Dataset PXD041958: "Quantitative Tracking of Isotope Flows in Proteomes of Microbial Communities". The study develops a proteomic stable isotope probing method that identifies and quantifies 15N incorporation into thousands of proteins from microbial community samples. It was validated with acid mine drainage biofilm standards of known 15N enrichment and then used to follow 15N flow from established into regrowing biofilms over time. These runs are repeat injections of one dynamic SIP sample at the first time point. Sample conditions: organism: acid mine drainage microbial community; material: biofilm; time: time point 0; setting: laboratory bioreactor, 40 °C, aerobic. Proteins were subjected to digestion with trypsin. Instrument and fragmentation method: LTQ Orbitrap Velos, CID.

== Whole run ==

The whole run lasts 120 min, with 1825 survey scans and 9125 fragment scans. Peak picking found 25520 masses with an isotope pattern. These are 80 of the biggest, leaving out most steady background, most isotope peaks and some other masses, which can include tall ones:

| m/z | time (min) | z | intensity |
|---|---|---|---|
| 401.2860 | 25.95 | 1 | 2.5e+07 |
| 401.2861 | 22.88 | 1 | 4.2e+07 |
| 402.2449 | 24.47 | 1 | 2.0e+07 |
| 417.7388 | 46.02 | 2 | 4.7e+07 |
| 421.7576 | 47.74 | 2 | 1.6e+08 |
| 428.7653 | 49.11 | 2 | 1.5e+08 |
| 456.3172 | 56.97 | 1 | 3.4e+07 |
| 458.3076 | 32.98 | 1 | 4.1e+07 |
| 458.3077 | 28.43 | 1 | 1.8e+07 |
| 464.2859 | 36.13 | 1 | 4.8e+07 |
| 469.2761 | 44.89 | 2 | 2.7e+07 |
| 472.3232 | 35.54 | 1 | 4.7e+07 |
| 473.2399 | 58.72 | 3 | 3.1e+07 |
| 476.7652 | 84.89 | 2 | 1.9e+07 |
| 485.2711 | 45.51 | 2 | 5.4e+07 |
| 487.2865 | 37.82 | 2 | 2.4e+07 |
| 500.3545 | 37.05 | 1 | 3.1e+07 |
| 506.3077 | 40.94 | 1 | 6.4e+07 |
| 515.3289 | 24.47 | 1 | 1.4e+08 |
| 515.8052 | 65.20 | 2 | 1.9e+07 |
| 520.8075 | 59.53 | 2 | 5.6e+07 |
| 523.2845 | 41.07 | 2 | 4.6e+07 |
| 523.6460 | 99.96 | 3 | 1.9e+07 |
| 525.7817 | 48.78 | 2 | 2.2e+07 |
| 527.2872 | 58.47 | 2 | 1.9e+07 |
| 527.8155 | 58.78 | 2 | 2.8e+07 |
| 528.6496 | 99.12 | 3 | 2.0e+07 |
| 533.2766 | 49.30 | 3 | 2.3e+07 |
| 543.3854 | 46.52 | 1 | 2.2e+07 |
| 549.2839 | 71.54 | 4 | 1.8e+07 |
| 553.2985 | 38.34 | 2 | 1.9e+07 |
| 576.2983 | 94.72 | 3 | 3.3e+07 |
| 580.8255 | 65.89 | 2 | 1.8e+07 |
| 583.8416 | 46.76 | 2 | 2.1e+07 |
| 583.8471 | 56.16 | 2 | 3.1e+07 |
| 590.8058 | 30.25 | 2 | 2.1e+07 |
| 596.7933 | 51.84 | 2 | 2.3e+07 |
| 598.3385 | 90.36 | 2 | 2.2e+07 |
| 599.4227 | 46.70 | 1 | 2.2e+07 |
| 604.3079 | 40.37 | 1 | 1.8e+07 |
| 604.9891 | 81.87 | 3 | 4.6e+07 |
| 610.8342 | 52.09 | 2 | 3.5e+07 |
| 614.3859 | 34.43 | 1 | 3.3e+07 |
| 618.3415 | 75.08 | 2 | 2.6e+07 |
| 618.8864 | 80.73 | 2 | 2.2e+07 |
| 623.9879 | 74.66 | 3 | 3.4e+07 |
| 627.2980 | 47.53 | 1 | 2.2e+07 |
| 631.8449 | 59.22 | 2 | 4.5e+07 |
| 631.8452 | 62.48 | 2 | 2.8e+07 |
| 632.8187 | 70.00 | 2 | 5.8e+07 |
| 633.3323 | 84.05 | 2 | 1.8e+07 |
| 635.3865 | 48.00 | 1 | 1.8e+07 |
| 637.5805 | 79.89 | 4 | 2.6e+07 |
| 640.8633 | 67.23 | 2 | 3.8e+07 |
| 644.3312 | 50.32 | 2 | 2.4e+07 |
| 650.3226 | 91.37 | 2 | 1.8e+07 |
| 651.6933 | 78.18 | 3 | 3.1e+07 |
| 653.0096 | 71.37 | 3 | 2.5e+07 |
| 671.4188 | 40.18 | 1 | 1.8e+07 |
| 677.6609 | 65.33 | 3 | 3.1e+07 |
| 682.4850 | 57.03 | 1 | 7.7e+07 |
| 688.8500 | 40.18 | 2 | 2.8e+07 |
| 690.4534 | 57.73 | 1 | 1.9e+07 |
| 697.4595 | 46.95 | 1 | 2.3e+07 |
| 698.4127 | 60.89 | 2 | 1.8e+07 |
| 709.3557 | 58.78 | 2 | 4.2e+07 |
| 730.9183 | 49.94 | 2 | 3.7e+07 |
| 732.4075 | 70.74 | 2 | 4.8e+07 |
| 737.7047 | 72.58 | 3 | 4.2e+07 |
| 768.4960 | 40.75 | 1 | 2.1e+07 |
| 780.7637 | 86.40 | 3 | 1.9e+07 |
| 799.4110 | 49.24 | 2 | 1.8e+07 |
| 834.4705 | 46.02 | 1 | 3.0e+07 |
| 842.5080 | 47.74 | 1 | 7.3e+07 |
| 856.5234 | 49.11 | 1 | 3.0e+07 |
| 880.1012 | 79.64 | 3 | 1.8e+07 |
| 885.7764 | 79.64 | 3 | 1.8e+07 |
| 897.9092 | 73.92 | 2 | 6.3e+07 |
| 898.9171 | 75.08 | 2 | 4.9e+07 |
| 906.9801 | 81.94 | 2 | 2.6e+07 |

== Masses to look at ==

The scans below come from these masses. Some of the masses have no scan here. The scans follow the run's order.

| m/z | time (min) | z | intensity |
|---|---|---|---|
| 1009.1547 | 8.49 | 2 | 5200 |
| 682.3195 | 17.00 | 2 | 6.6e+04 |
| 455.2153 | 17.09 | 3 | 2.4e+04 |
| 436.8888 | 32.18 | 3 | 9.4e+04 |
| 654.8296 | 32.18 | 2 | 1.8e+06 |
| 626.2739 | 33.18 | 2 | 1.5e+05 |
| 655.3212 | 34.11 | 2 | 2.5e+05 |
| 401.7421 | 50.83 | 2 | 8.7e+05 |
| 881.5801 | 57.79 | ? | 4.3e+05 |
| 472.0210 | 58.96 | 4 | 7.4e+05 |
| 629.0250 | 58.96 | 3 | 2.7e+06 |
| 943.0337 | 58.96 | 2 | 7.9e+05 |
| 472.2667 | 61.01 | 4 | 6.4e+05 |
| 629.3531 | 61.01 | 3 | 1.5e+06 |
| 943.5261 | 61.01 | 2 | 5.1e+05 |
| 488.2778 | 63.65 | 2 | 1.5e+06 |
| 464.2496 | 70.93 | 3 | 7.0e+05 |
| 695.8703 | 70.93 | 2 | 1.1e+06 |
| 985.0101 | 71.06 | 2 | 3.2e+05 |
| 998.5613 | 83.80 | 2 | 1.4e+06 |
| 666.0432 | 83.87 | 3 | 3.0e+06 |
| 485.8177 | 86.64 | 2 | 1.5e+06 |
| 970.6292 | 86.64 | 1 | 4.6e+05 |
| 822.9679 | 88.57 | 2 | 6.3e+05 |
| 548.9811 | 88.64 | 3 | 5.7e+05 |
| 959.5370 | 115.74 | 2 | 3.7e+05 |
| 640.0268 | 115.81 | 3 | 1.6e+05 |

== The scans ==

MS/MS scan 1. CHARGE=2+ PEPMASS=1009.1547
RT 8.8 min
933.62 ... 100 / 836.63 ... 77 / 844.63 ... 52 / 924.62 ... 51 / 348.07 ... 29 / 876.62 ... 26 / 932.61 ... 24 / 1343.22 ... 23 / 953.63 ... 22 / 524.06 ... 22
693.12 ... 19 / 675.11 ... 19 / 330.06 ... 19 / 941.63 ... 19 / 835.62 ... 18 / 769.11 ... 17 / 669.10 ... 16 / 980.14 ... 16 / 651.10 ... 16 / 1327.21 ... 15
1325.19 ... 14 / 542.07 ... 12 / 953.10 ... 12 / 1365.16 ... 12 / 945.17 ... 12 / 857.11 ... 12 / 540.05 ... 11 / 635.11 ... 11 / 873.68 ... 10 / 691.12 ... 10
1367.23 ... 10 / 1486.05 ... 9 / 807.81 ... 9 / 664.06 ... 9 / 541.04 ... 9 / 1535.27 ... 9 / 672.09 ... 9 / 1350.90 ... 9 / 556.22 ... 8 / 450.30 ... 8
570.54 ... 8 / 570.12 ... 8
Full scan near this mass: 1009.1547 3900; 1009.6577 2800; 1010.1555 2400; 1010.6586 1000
Candidate peptides: unknown

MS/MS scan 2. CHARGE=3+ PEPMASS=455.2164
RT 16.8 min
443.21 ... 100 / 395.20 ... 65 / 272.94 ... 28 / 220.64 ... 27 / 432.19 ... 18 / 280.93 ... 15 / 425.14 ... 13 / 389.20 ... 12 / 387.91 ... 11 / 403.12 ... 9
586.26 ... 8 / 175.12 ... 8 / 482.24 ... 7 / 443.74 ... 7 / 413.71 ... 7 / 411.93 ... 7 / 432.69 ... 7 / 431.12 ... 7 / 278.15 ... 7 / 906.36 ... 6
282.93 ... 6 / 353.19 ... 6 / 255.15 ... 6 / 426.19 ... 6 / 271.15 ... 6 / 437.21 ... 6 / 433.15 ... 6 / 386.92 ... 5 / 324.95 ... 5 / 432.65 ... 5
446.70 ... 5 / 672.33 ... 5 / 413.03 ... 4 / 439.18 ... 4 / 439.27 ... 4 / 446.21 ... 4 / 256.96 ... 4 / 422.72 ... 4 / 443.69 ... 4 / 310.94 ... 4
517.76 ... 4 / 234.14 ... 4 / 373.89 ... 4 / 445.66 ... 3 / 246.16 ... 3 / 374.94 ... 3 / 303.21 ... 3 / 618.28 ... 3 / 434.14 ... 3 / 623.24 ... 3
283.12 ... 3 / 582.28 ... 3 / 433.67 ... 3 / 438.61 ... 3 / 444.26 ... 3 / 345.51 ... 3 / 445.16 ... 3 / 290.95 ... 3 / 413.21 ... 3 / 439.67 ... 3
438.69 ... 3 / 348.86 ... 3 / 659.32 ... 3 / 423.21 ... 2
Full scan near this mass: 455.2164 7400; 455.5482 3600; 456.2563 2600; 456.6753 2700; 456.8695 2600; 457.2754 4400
Candidate peptides: {"EAEAHAAEDHKR": "very likely"}
Annotation: 175.12 y1, 220.64 y3++, 278.15 y4++, 303.21 y2, 345.51 y9+++, 413.71 y7++, 482.24 y8++, 517.76 y9++, 582.28 y10++, 586.26 b11-H2O++, 906.36 b9-H2O

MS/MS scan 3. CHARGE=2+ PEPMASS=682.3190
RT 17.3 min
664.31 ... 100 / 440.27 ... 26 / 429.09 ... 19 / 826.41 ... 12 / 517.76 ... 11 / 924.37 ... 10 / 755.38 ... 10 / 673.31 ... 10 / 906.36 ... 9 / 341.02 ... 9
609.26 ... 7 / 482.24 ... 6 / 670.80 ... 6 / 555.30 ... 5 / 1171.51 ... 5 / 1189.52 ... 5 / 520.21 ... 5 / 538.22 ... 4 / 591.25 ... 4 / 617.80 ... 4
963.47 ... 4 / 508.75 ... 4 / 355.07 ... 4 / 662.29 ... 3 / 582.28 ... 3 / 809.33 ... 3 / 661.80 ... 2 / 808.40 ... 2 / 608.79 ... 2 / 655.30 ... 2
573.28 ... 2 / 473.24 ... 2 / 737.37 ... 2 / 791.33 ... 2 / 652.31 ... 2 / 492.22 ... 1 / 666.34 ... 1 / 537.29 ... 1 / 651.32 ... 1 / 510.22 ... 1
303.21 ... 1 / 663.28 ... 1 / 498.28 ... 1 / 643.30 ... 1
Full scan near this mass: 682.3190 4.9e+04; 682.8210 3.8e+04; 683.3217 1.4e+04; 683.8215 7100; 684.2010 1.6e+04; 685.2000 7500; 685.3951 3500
The same neutral mass as scan 2, at another charge and at about the same time. Recurring here: scan 2's y2, y8++, y9++ and y10++.
Candidate peptides: {"EAEAHAAEDHKR": "near certain"}
Annotation: 303.21 y2, 440.27 y3, 473.24 y8-H2O++, 482.24 y8++, 508.75 y9-H2O++, 517.76 y9++, 520.21 b5-H2O, 537.29 y4-H2O, 538.22 b5, 555.30 y4, 573.28 y10-H2O++, 582.28 y10++, 591.25 b6-H2O, 608.79 y11-H2O++, 609.26 b6, 617.80 y11++, 662.29 b7-H2O, 673.31 precursor-H2O++, 737.37 y6-H2O, 755.38 y6, 791.33 b8-H2O, 808.40 y7-H2O, 826.41 y7, 906.36 b9-H2O, 924.37 b9, 963.47 y8, 1171.51 b11-H2O, 1189.52 b11

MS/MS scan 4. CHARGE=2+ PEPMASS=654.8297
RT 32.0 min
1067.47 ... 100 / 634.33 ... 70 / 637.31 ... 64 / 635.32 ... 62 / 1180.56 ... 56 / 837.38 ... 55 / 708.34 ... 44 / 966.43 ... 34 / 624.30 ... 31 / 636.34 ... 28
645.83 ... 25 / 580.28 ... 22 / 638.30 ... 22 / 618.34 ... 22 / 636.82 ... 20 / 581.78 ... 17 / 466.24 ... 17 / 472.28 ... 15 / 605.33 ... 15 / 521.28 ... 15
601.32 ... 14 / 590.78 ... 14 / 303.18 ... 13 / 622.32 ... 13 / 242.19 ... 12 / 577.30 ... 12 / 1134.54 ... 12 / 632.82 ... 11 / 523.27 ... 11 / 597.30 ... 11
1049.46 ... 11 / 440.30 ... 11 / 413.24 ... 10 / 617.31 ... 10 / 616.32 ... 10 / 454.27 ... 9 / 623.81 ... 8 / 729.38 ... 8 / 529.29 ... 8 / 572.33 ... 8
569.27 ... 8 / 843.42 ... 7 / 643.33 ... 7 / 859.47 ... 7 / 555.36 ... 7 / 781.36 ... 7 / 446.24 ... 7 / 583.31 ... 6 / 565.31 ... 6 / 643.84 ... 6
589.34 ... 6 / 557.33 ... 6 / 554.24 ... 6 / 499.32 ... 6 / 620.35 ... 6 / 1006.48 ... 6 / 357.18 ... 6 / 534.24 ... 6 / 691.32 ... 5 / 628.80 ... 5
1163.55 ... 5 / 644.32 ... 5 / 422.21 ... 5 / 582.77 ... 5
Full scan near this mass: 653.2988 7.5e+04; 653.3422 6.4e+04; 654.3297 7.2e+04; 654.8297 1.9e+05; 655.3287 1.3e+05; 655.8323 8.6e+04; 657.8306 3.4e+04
Candidate peptides: {"KLTEEQNYQR": "near certain"}
Annotation: 242.19 b2, 303.18 y2, 422.21 b7++, 454.27 b4-H2O, 466.24 y3, 472.28 b4, 534.24 y8++, 580.28 y4, 581.78 y9-H2O++, 583.31 b5-H2O, 590.78 y9++, 601.32 b5, 645.83 precursor-H2O++, 691.32 y5-NH3, 708.34 y5, 729.38 b6, 837.38 y6, 843.42 b7, 966.43 y7, 1006.48 b8, 1049.46 y8-H2O, 1067.47 y8, 1134.54 b9, 1180.56 y9

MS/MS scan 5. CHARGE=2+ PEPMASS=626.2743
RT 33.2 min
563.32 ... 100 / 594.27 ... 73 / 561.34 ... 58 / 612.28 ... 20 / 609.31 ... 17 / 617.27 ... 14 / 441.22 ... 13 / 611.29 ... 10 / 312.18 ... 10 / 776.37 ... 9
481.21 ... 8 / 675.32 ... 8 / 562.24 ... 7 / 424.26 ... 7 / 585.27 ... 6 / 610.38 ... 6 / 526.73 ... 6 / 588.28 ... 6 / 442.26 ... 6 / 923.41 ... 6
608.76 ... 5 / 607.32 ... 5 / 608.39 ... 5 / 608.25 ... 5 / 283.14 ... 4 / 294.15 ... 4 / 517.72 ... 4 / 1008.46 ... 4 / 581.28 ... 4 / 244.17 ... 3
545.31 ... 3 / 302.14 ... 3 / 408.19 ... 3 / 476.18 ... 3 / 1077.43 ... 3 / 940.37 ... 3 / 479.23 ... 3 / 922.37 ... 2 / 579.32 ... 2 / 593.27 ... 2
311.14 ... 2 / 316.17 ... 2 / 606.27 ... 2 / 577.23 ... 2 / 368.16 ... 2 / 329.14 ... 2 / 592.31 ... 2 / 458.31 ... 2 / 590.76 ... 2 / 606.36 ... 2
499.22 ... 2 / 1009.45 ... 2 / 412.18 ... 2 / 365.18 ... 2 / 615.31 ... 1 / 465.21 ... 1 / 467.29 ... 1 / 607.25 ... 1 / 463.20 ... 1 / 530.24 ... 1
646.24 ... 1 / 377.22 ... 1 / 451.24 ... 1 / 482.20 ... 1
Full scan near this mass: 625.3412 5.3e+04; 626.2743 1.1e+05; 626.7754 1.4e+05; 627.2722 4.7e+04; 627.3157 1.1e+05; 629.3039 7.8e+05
Candidate peptides: {"AGAEM[Oxidation]TSFEHR": "near certain"}
Annotation: 311.14 b4-H2O, 312.18 y2, 329.14 b4, 412.18 b5-CH4SO, 441.22 y3, 476.18 b5, 517.72 y8-H2O++, 526.73 y8++, 530.24 y9-CH4SO++, 562.24 y9++, 577.23 b6, 588.28 y4, 590.76 y10++, 594.27 precursor-CH4SO++, 617.27 precursor-H2O++, 646.24 b7-H2O, 675.32 y5, 776.37 y6, 922.37 b9-H2O, 923.41 y7, 940.37 b9, 1077.43 b10

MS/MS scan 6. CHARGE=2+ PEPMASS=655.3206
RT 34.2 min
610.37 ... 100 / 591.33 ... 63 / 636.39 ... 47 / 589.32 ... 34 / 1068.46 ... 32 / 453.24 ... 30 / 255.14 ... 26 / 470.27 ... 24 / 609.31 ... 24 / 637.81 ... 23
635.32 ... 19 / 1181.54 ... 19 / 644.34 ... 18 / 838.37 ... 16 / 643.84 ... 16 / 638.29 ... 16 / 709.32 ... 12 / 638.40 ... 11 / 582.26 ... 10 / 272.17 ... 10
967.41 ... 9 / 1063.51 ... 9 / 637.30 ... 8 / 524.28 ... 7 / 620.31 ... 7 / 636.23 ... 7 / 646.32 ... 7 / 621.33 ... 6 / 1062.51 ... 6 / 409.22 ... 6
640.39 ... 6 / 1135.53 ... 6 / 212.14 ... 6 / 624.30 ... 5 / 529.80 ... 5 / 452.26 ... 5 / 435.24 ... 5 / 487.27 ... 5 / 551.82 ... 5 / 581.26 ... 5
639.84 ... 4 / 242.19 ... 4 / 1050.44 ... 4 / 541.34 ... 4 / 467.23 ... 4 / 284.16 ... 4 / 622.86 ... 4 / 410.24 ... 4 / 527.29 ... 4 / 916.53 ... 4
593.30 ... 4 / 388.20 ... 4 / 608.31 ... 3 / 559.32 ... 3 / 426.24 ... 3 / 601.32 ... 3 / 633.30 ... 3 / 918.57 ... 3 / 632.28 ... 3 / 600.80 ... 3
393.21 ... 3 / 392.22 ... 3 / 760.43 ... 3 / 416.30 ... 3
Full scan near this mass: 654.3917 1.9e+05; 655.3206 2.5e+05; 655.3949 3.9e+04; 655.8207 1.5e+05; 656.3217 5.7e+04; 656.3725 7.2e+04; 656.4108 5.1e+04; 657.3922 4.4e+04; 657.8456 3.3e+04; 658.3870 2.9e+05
Compared with scan 4, the neutral mass is about 0.98 Da heavier. Shared peaks include that scan's b2 and b5. Shifted by that mass: that scan's b9 to 1135.53, y3 to 467.23, y4 to 581.26, y5 to 709.32, y6 to 838.37.
Candidate peptides: {"KLTEEQNYQ[Deamidated]R": "very likely"}
Annotation: 242.19 b2, 467.23 y3, 581.26 y4, 601.32 b5, 646.32 precursor-H2O++, 709.32 y5, 838.37 y6, 967.41 y7, 1050.44 y8-H2O, 1068.46 y8, 1135.53 b9, 1181.54 y9

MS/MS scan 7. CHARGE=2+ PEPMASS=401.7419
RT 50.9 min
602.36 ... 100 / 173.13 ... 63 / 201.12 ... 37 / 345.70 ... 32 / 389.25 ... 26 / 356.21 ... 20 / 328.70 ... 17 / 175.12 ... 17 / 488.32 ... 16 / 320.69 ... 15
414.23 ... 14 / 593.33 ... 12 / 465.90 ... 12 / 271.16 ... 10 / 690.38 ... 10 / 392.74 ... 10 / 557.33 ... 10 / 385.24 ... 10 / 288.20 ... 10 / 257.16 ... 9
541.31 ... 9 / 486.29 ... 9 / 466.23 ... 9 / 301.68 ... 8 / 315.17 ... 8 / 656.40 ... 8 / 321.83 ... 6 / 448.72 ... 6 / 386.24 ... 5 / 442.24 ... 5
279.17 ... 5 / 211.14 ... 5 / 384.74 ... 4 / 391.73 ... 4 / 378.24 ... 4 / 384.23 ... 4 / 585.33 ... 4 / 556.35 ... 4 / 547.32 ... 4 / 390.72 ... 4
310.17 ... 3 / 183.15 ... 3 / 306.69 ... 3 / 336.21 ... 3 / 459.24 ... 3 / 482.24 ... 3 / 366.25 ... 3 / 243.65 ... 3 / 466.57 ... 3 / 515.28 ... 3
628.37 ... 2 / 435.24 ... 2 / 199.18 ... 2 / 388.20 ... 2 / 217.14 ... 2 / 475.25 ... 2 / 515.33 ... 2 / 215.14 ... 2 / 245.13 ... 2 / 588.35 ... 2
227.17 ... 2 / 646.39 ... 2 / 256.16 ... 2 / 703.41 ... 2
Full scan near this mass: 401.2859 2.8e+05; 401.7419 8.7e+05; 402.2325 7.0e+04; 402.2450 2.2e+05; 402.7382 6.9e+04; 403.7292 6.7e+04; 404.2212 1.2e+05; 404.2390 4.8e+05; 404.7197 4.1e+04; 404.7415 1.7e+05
Candidate peptides: {"SLNVTLR": "likely"}
Annotation: 173.13 a2, 175.12 y1, 201.12 b2, 215.14 TL internal, 288.20 y2, 301.68 y5++, 315.17 b3, 386.24 a4, 389.25 y3, 392.74 precursor-H2O++, 414.23 b4, 488.32 y4, 515.28 b5, 585.33 y5-NH3, 602.36 y5, 628.37 b6

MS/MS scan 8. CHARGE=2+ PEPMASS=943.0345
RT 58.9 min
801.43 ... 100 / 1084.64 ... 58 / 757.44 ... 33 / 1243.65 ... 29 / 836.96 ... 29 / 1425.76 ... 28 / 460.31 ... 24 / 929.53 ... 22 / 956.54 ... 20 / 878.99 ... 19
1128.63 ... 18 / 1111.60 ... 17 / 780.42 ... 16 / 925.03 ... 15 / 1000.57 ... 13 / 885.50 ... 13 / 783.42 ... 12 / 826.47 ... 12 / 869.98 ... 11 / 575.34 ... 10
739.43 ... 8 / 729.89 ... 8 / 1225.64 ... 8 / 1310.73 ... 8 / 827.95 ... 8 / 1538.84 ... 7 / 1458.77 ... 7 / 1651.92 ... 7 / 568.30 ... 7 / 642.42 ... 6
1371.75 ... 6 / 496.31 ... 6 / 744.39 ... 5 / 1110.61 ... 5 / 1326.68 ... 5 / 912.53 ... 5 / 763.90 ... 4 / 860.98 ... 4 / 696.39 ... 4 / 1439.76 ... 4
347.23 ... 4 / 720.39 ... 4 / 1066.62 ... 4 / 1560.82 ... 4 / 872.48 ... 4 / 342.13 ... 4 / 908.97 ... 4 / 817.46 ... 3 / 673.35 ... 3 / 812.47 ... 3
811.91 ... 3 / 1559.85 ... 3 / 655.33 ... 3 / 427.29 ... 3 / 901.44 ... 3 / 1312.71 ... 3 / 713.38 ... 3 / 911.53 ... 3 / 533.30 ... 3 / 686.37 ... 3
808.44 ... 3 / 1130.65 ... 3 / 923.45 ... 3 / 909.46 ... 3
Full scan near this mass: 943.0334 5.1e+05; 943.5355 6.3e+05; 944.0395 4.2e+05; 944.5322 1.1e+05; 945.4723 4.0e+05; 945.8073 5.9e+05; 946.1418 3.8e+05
Candidate peptides: {"LVLTSKDQAKPEDLLSK": "near certain"}
Annotation: 342.13 PED internal, 347.23 y3, 427.29 b4, 460.31 y4, 496.31 b5-H2O, 568.30 PEDLL internal, 575.34 y5, 642.42 b6, 655.33 PEDLLS internal, 686.37 y12++, 713.38 b13++, 729.89 y13++, 739.43 b7-H2O, 757.44 b7, 780.42 y14++, 783.42 y7-H2O, 801.43 y7, 817.46 b15-H2O++, 826.47 b15++, 827.95 y15-H2O++, 836.96 y15++, 860.98 b16-H2O++, 869.98 b16++, 885.50 b8, 911.53 y8-H2O, 929.53 y8, 956.54 b9, 1000.57 y9, 1066.62 b10-H2O, 1084.64 b10, 1110.61 y10-H2O, 1111.60 y10-NH3, 1128.63 y10, 1225.64 y11-H2O, 1243.65 y11, 1310.73 b12, 1371.75 y12, 1425.76 b13, 1458.77 y13, 1538.84 b14, 1651.92 b15

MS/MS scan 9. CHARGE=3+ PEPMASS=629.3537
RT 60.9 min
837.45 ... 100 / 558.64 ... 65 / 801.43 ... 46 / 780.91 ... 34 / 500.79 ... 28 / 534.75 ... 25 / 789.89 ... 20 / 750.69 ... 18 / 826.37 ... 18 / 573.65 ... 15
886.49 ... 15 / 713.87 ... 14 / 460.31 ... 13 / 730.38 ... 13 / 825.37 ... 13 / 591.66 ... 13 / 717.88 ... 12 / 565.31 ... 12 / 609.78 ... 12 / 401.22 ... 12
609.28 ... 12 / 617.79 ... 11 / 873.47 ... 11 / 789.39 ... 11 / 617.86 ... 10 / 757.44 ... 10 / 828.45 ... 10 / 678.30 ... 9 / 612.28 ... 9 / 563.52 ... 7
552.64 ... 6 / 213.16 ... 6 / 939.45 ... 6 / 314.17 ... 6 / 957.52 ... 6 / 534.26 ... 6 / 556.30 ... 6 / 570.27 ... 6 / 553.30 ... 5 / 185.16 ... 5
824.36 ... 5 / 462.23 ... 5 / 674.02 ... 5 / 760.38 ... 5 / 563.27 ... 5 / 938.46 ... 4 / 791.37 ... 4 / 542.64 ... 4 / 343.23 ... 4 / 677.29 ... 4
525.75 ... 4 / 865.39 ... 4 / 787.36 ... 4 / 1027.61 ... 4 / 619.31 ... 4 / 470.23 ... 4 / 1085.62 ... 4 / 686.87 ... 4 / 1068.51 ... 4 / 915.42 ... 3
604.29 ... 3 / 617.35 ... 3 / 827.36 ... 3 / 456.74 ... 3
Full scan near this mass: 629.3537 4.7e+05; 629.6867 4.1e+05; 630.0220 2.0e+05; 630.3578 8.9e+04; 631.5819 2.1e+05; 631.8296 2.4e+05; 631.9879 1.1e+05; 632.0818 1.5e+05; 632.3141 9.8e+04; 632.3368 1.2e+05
Compared with scan 8, the neutral mass is about 0.98 Da heavier. The peaks in common include that scan's b7, y4 and y7. Moved by the same mass, divided by the ion's charge: that scan's b8 to 886.49, b9 to 957.52, b10 to 1085.62, b13++ to 713.87, y12++ to 686.87.
Candidate peptides: {"LVLTSKDQ[Deamidated]AKPEDLLSK": "near certain"}
Annotation: 185.16 a2, 213.16 b2, 401.22 y7++, 460.31 y4, 500.79 y9++, 556.30 y10-H2O++, 558.64 y15+++, 565.31 y10++, 591.66 y16+++, 686.87 y12++, 713.87 b13++, 730.38 y13++, 757.44 b7, 780.91 y14++, 801.43 y7, 828.45 y15-H2O++, 837.45 y15++, 886.49 b8, 957.52 b9, 1085.62 b10

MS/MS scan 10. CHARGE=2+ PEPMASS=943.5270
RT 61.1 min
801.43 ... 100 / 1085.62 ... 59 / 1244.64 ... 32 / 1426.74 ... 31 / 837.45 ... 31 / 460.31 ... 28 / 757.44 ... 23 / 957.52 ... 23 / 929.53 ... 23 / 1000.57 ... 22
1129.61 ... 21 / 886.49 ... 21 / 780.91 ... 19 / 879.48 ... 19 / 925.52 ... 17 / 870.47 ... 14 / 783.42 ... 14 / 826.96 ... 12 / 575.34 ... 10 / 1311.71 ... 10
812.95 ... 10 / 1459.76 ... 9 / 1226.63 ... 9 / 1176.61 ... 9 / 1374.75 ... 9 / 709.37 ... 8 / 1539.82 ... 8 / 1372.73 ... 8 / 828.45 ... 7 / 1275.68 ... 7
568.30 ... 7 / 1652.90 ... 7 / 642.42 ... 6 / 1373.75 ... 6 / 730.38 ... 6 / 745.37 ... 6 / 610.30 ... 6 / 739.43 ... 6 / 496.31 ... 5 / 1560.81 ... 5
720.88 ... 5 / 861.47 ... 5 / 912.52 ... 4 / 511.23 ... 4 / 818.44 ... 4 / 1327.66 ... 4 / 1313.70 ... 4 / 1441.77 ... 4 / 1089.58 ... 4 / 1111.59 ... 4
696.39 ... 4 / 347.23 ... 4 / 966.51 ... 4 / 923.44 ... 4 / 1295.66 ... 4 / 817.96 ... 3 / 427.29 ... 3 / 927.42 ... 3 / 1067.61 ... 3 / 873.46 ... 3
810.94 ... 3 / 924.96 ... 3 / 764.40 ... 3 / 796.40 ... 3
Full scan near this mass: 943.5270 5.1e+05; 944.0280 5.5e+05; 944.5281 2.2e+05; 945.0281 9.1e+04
The same neutral mass as scan 9, in a different charge state and at about the same time. Shared peaks include that scan's b8, b9, b10, y4, y7, y13++, y14++ and y15++.
Candidate peptides: {"LVLTSKDQ[Deamidated]AKPEDLLSK": "near certain"}
Annotation: 347.23 y3, 427.29 b4, 460.31 y4, 496.31 b5-H2O, 568.30 PEDLL internal, 575.34 y5, 642.42 b6, 730.38 y13++, 739.43 b7-H2O, 757.44 b7, 780.91 y14++, 783.42 y7-H2O, 801.43 y7, 817.96 b15-H2O++, 818.44 b15-NH3++, 826.96 b15++, 828.45 y15-H2O++, 837.45 y15++, 861.47 b16-H2O++, 870.47 b16++, 886.49 b8, 929.53 y8, 957.52 b9, 1000.57 y9, 1067.61 b10-H2O, 1085.62 b10, 1111.59 y10-H2O, 1129.61 y10, 1226.63 y11-H2O, 1244.64 y11, 1311.71 b12, 1372.73 y12, 1426.74 b13, 1459.76 y13, 1539.82 b14, 1560.81 y14, 1652.90 b15

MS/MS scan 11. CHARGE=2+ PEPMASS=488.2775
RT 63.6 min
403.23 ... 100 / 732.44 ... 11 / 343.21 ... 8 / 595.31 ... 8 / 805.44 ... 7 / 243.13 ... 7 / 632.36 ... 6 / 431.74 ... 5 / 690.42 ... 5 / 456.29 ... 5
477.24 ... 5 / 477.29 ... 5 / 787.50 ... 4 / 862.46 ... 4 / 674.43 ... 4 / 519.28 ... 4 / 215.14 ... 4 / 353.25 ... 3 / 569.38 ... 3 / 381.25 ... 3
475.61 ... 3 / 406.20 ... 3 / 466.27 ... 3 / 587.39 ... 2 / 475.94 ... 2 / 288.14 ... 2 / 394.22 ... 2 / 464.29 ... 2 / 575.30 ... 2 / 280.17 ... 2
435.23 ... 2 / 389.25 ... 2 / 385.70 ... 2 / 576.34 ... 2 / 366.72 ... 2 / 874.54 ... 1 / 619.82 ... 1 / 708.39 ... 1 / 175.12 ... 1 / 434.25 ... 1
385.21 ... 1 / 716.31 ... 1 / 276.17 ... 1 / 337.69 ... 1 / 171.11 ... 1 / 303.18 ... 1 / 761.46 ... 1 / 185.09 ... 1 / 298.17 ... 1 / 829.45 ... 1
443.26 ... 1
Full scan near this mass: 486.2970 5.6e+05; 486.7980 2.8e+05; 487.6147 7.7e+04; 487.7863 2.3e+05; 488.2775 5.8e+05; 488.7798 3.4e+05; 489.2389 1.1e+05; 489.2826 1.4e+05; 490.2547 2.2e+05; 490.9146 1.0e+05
Candidate peptides: {"LGPITFAQ[Deamidated]K": "very likely"}
Annotation: 171.11 b2, 215.14 IT internal, 353.25 a4, 381.25 b4, 394.22 y7-H2O++, 403.23 y7++, 431.74 y8++, 464.29 b5-H2O, 477.24 y4-NH3, 595.31 y5, 708.39 y6, 805.44 y7, 829.45 b8, 862.46 y8

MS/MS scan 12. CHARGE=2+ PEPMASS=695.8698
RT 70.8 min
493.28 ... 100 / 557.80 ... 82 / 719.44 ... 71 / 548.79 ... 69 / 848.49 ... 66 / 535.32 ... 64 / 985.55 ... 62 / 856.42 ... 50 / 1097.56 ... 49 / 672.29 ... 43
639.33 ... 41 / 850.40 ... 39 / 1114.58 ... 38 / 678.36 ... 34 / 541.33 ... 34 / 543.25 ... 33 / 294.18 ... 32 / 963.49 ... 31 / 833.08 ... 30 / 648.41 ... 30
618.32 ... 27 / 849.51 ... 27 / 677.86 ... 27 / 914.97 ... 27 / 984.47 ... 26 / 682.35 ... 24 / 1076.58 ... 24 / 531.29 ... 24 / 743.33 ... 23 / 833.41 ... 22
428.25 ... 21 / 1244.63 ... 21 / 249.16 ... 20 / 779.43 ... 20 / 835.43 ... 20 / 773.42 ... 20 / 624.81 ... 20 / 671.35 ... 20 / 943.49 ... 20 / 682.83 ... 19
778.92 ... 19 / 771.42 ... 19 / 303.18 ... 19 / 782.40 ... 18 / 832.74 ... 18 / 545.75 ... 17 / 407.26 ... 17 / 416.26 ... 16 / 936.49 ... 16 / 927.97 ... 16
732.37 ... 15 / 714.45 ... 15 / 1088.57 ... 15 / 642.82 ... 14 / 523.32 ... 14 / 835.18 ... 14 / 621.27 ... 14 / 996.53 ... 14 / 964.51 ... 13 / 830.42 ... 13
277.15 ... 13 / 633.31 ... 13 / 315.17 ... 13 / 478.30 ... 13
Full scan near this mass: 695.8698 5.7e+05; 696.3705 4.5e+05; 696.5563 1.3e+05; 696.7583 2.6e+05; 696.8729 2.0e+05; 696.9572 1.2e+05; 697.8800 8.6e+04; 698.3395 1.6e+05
Candidate peptides: {"LYEHEALGAIFK": "near certain"}
Annotation: 249.16 a2, 277.15 b2, 294.18 y2, 407.26 y3, 478.30 y4, 493.28 y9++, 535.32 y5, 543.25 b4, 548.79 y10-H2O++, 557.80 y10++, 639.33 y11++, 648.41 y6, 672.29 b5, 719.44 y7, 743.33 b6, 848.49 y8, 856.42 b7, 984.47 b9, 985.55 y9, 1097.56 b10, 1114.58 y10, 1244.63 b11

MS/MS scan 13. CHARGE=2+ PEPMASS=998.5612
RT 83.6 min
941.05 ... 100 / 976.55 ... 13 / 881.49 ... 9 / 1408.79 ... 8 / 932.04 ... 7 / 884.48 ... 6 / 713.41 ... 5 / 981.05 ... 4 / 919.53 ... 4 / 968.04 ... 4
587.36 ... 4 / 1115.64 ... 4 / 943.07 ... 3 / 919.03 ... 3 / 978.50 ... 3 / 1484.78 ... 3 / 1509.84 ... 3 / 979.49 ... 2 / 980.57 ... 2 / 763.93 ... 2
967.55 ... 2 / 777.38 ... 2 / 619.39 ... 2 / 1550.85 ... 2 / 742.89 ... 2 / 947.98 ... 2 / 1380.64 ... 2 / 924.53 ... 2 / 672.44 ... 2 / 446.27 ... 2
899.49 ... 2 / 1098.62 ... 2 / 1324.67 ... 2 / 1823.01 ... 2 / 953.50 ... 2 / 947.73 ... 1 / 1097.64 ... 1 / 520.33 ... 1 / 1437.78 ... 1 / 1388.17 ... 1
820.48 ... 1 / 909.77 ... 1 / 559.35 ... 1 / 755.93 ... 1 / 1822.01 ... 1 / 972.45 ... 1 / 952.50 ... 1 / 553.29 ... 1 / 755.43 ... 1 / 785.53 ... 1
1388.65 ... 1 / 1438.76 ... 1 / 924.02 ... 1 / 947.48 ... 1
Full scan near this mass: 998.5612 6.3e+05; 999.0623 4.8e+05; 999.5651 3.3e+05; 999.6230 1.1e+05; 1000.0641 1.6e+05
Candidate peptides: {"DGALLTPGRDSQILLGITR": "near certain"}
Annotation: 446.27 y4, 553.29 b6-H2O, 559.35 y5, 672.44 y6, 713.41 y13++, 755.43 y14-NH3++, 755.93 y14-NH3++ isotope, 763.93 y14++, 785.53 y7, 820.48 y15++, 881.49 b9, 932.04 y18-H2O++, 941.05 y18++, 978.50 b10-H2O, 979.49 b10-NH3, 1097.64 y10-H2O, 1098.62 y10-NH3, 1115.64 y10, 1324.67 b13, 1408.79 y13-NH3, 1437.78 b14, 1509.84 y14-NH3, 1550.85 b15, 1822.01 b18, 1823.01 b18 isotope

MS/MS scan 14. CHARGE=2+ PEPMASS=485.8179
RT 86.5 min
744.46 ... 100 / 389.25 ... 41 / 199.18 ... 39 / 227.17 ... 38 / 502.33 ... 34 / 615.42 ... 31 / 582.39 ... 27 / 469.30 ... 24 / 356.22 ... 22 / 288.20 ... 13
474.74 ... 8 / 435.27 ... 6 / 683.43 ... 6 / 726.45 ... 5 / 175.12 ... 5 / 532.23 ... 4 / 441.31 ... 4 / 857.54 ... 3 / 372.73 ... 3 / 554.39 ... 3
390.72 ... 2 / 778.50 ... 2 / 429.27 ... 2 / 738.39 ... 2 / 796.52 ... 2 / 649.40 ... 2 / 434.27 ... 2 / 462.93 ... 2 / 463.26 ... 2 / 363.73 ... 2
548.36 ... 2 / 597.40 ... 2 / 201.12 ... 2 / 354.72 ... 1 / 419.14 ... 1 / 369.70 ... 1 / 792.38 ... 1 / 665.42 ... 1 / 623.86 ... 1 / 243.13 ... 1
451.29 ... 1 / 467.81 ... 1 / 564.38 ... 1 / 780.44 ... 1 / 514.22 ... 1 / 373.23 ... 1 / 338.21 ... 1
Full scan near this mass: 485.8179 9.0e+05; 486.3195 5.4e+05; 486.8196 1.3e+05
Candidate peptides: {"LLELLTLR": "near certain"}
Annotation: 175.12 y1, 199.18 a2, 227.17 b2, 243.13 LE internal, 288.20 y2, 338.21 b3-H2O, 356.22 b3, 363.73 y6-H2O++, 372.73 y6++, 389.25 y3, 429.27 y7++, 441.31 a4, 451.29 b4-H2O, 469.30 b4, 502.33 y4, 554.39 a5, 564.38 b5-H2O, 582.39 b5, 597.40 y5-H2O, 615.42 y5, 665.42 b6-H2O, 683.43 b6, 726.45 y6-H2O, 744.46 y6, 778.50 b7-H2O, 796.52 b7, 857.54 y7

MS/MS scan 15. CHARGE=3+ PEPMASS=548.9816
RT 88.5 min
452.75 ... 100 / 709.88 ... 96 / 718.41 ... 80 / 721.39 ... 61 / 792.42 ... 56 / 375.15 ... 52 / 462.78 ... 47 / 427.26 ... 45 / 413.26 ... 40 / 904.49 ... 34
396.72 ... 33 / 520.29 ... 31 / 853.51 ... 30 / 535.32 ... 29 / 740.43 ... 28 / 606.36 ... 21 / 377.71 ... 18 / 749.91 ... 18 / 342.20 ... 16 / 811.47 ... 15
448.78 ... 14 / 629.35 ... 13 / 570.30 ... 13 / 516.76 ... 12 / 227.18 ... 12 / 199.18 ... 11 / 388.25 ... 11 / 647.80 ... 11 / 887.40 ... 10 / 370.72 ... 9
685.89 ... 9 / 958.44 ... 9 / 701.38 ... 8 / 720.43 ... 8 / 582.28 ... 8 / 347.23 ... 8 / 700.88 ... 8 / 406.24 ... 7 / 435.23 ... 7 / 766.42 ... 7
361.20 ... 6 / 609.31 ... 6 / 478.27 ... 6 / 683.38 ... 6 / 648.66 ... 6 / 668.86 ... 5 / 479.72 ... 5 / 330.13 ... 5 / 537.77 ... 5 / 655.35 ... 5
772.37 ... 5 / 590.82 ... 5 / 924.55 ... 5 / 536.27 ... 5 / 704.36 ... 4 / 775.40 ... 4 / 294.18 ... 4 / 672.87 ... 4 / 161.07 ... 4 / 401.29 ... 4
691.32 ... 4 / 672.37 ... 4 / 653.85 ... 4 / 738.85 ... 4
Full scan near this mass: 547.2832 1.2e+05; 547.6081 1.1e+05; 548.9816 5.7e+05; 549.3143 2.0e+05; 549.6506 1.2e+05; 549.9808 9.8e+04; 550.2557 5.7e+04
Candidate peptides: {"LLIRDEIADAFLQK": "near certain"}
Annotation: 199.18 a2, 227.18 b2, 361.20 y6++, 370.72 b6++, 388.25 y3, 396.72 y7++, 427.26 b7++, 462.78 b8++, 520.29 b9++, 535.32 y4, 606.36 y5, 629.35 b11++, 685.89 b12++, 700.88 y12-H2O++, 701.38 y12-NH3++, 704.36 y6-NH3, 709.88 y12++, 721.39 y6, 740.43 b6, 749.91 b13++, 766.42 y13++, 775.40 y7-NH3, 792.42 y7, 853.51 b7, 924.55 b8

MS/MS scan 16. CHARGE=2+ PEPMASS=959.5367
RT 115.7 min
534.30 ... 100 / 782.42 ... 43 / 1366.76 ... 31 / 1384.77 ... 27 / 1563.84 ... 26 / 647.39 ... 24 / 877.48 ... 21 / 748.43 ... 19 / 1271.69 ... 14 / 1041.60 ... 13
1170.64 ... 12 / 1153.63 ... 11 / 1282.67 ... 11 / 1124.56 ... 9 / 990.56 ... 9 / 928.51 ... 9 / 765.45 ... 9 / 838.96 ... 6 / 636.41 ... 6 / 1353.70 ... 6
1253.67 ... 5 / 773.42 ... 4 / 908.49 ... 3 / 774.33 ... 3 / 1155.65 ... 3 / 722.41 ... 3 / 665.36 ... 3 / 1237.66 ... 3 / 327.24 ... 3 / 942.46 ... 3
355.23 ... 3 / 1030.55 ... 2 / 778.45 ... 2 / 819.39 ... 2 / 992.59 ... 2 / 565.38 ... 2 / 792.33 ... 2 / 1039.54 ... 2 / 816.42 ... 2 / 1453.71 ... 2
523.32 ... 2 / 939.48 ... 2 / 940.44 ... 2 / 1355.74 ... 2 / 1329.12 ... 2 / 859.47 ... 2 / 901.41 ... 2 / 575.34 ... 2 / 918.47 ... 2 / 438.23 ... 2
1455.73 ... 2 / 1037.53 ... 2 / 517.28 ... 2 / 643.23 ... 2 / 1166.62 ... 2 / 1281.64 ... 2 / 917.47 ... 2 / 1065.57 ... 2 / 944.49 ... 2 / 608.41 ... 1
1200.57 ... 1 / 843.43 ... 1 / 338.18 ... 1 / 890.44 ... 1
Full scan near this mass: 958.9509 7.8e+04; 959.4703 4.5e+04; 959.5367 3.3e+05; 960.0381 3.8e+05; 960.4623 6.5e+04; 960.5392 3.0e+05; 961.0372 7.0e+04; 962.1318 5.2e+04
Candidate peptides: {"AGLLPLAEYLETLPVYR": "near certain"}
Annotation: 327.24 a4, 338.18 y2, 355.23 b4, 517.28 y4-NH3, 534.30 y4, 608.41 a7, 636.41 b7, 647.39 y5, 748.43 y6, 765.45 b8, 773.42 y13-H2O++, 782.42 y13++, 838.96 y14++, 859.47 y7-H2O, 877.48 y7, 928.51 b9, 990.56 y8, 1041.60 b10, 1153.63 y9, 1170.64 b11, 1253.67 b12-H2O, 1271.69 b12, 1282.67 y10, 1353.70 y11, 1366.76 b13-H2O, 1384.77 b13, 1563.84 y13

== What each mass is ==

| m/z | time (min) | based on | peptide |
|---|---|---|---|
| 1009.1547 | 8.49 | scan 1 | not assigned |
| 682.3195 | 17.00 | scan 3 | EAEAHAAEDHKR |
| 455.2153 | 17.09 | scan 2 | EAEAHAAEDHKR |
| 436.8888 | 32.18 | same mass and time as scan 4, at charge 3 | KLTEEQNYQR |
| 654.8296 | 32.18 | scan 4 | KLTEEQNYQR |
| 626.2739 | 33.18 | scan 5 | AGAEM[Oxidation]TSFEHR |
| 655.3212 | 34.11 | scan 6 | KLTEEQNYQ[Deamidated]R |
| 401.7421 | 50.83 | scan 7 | SLNVTLR (uncertain) |
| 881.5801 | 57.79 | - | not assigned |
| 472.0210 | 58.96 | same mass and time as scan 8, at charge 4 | LVLTSKDQAKPEDLLSK |
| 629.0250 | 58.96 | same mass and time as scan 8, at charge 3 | LVLTSKDQAKPEDLLSK |
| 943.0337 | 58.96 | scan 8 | LVLTSKDQAKPEDLLSK |
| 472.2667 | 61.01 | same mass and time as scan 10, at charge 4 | LVLTSKDQ[Deamidated]AKPEDLLSK |
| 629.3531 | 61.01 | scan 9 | LVLTSKDQ[Deamidated]AKPEDLLSK |
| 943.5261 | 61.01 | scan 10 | LVLTSKDQ[Deamidated]AKPEDLLSK |
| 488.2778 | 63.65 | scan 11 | LGPITFAQ[Deamidated]K |
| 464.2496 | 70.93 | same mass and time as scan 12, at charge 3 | LYEHEALGAIFK |
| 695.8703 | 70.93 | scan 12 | LYEHEALGAIFK |
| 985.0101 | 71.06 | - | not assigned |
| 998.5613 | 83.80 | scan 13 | DGALLTPGRDSQILLGITR |
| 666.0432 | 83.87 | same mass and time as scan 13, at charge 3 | DGALLTPGRDSQILLGITR |
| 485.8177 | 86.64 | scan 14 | LLELLTLR |
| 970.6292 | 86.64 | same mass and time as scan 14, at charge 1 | LLELLTLR |
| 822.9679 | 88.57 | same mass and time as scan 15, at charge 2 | LLIRDEIADAFLQK |
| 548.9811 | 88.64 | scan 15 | LLIRDEIADAFLQK |
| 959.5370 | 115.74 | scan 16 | AGLLPLAEYLETLPVYR |
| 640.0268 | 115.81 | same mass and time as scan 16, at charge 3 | AGLLPLAEYLETLPVYR |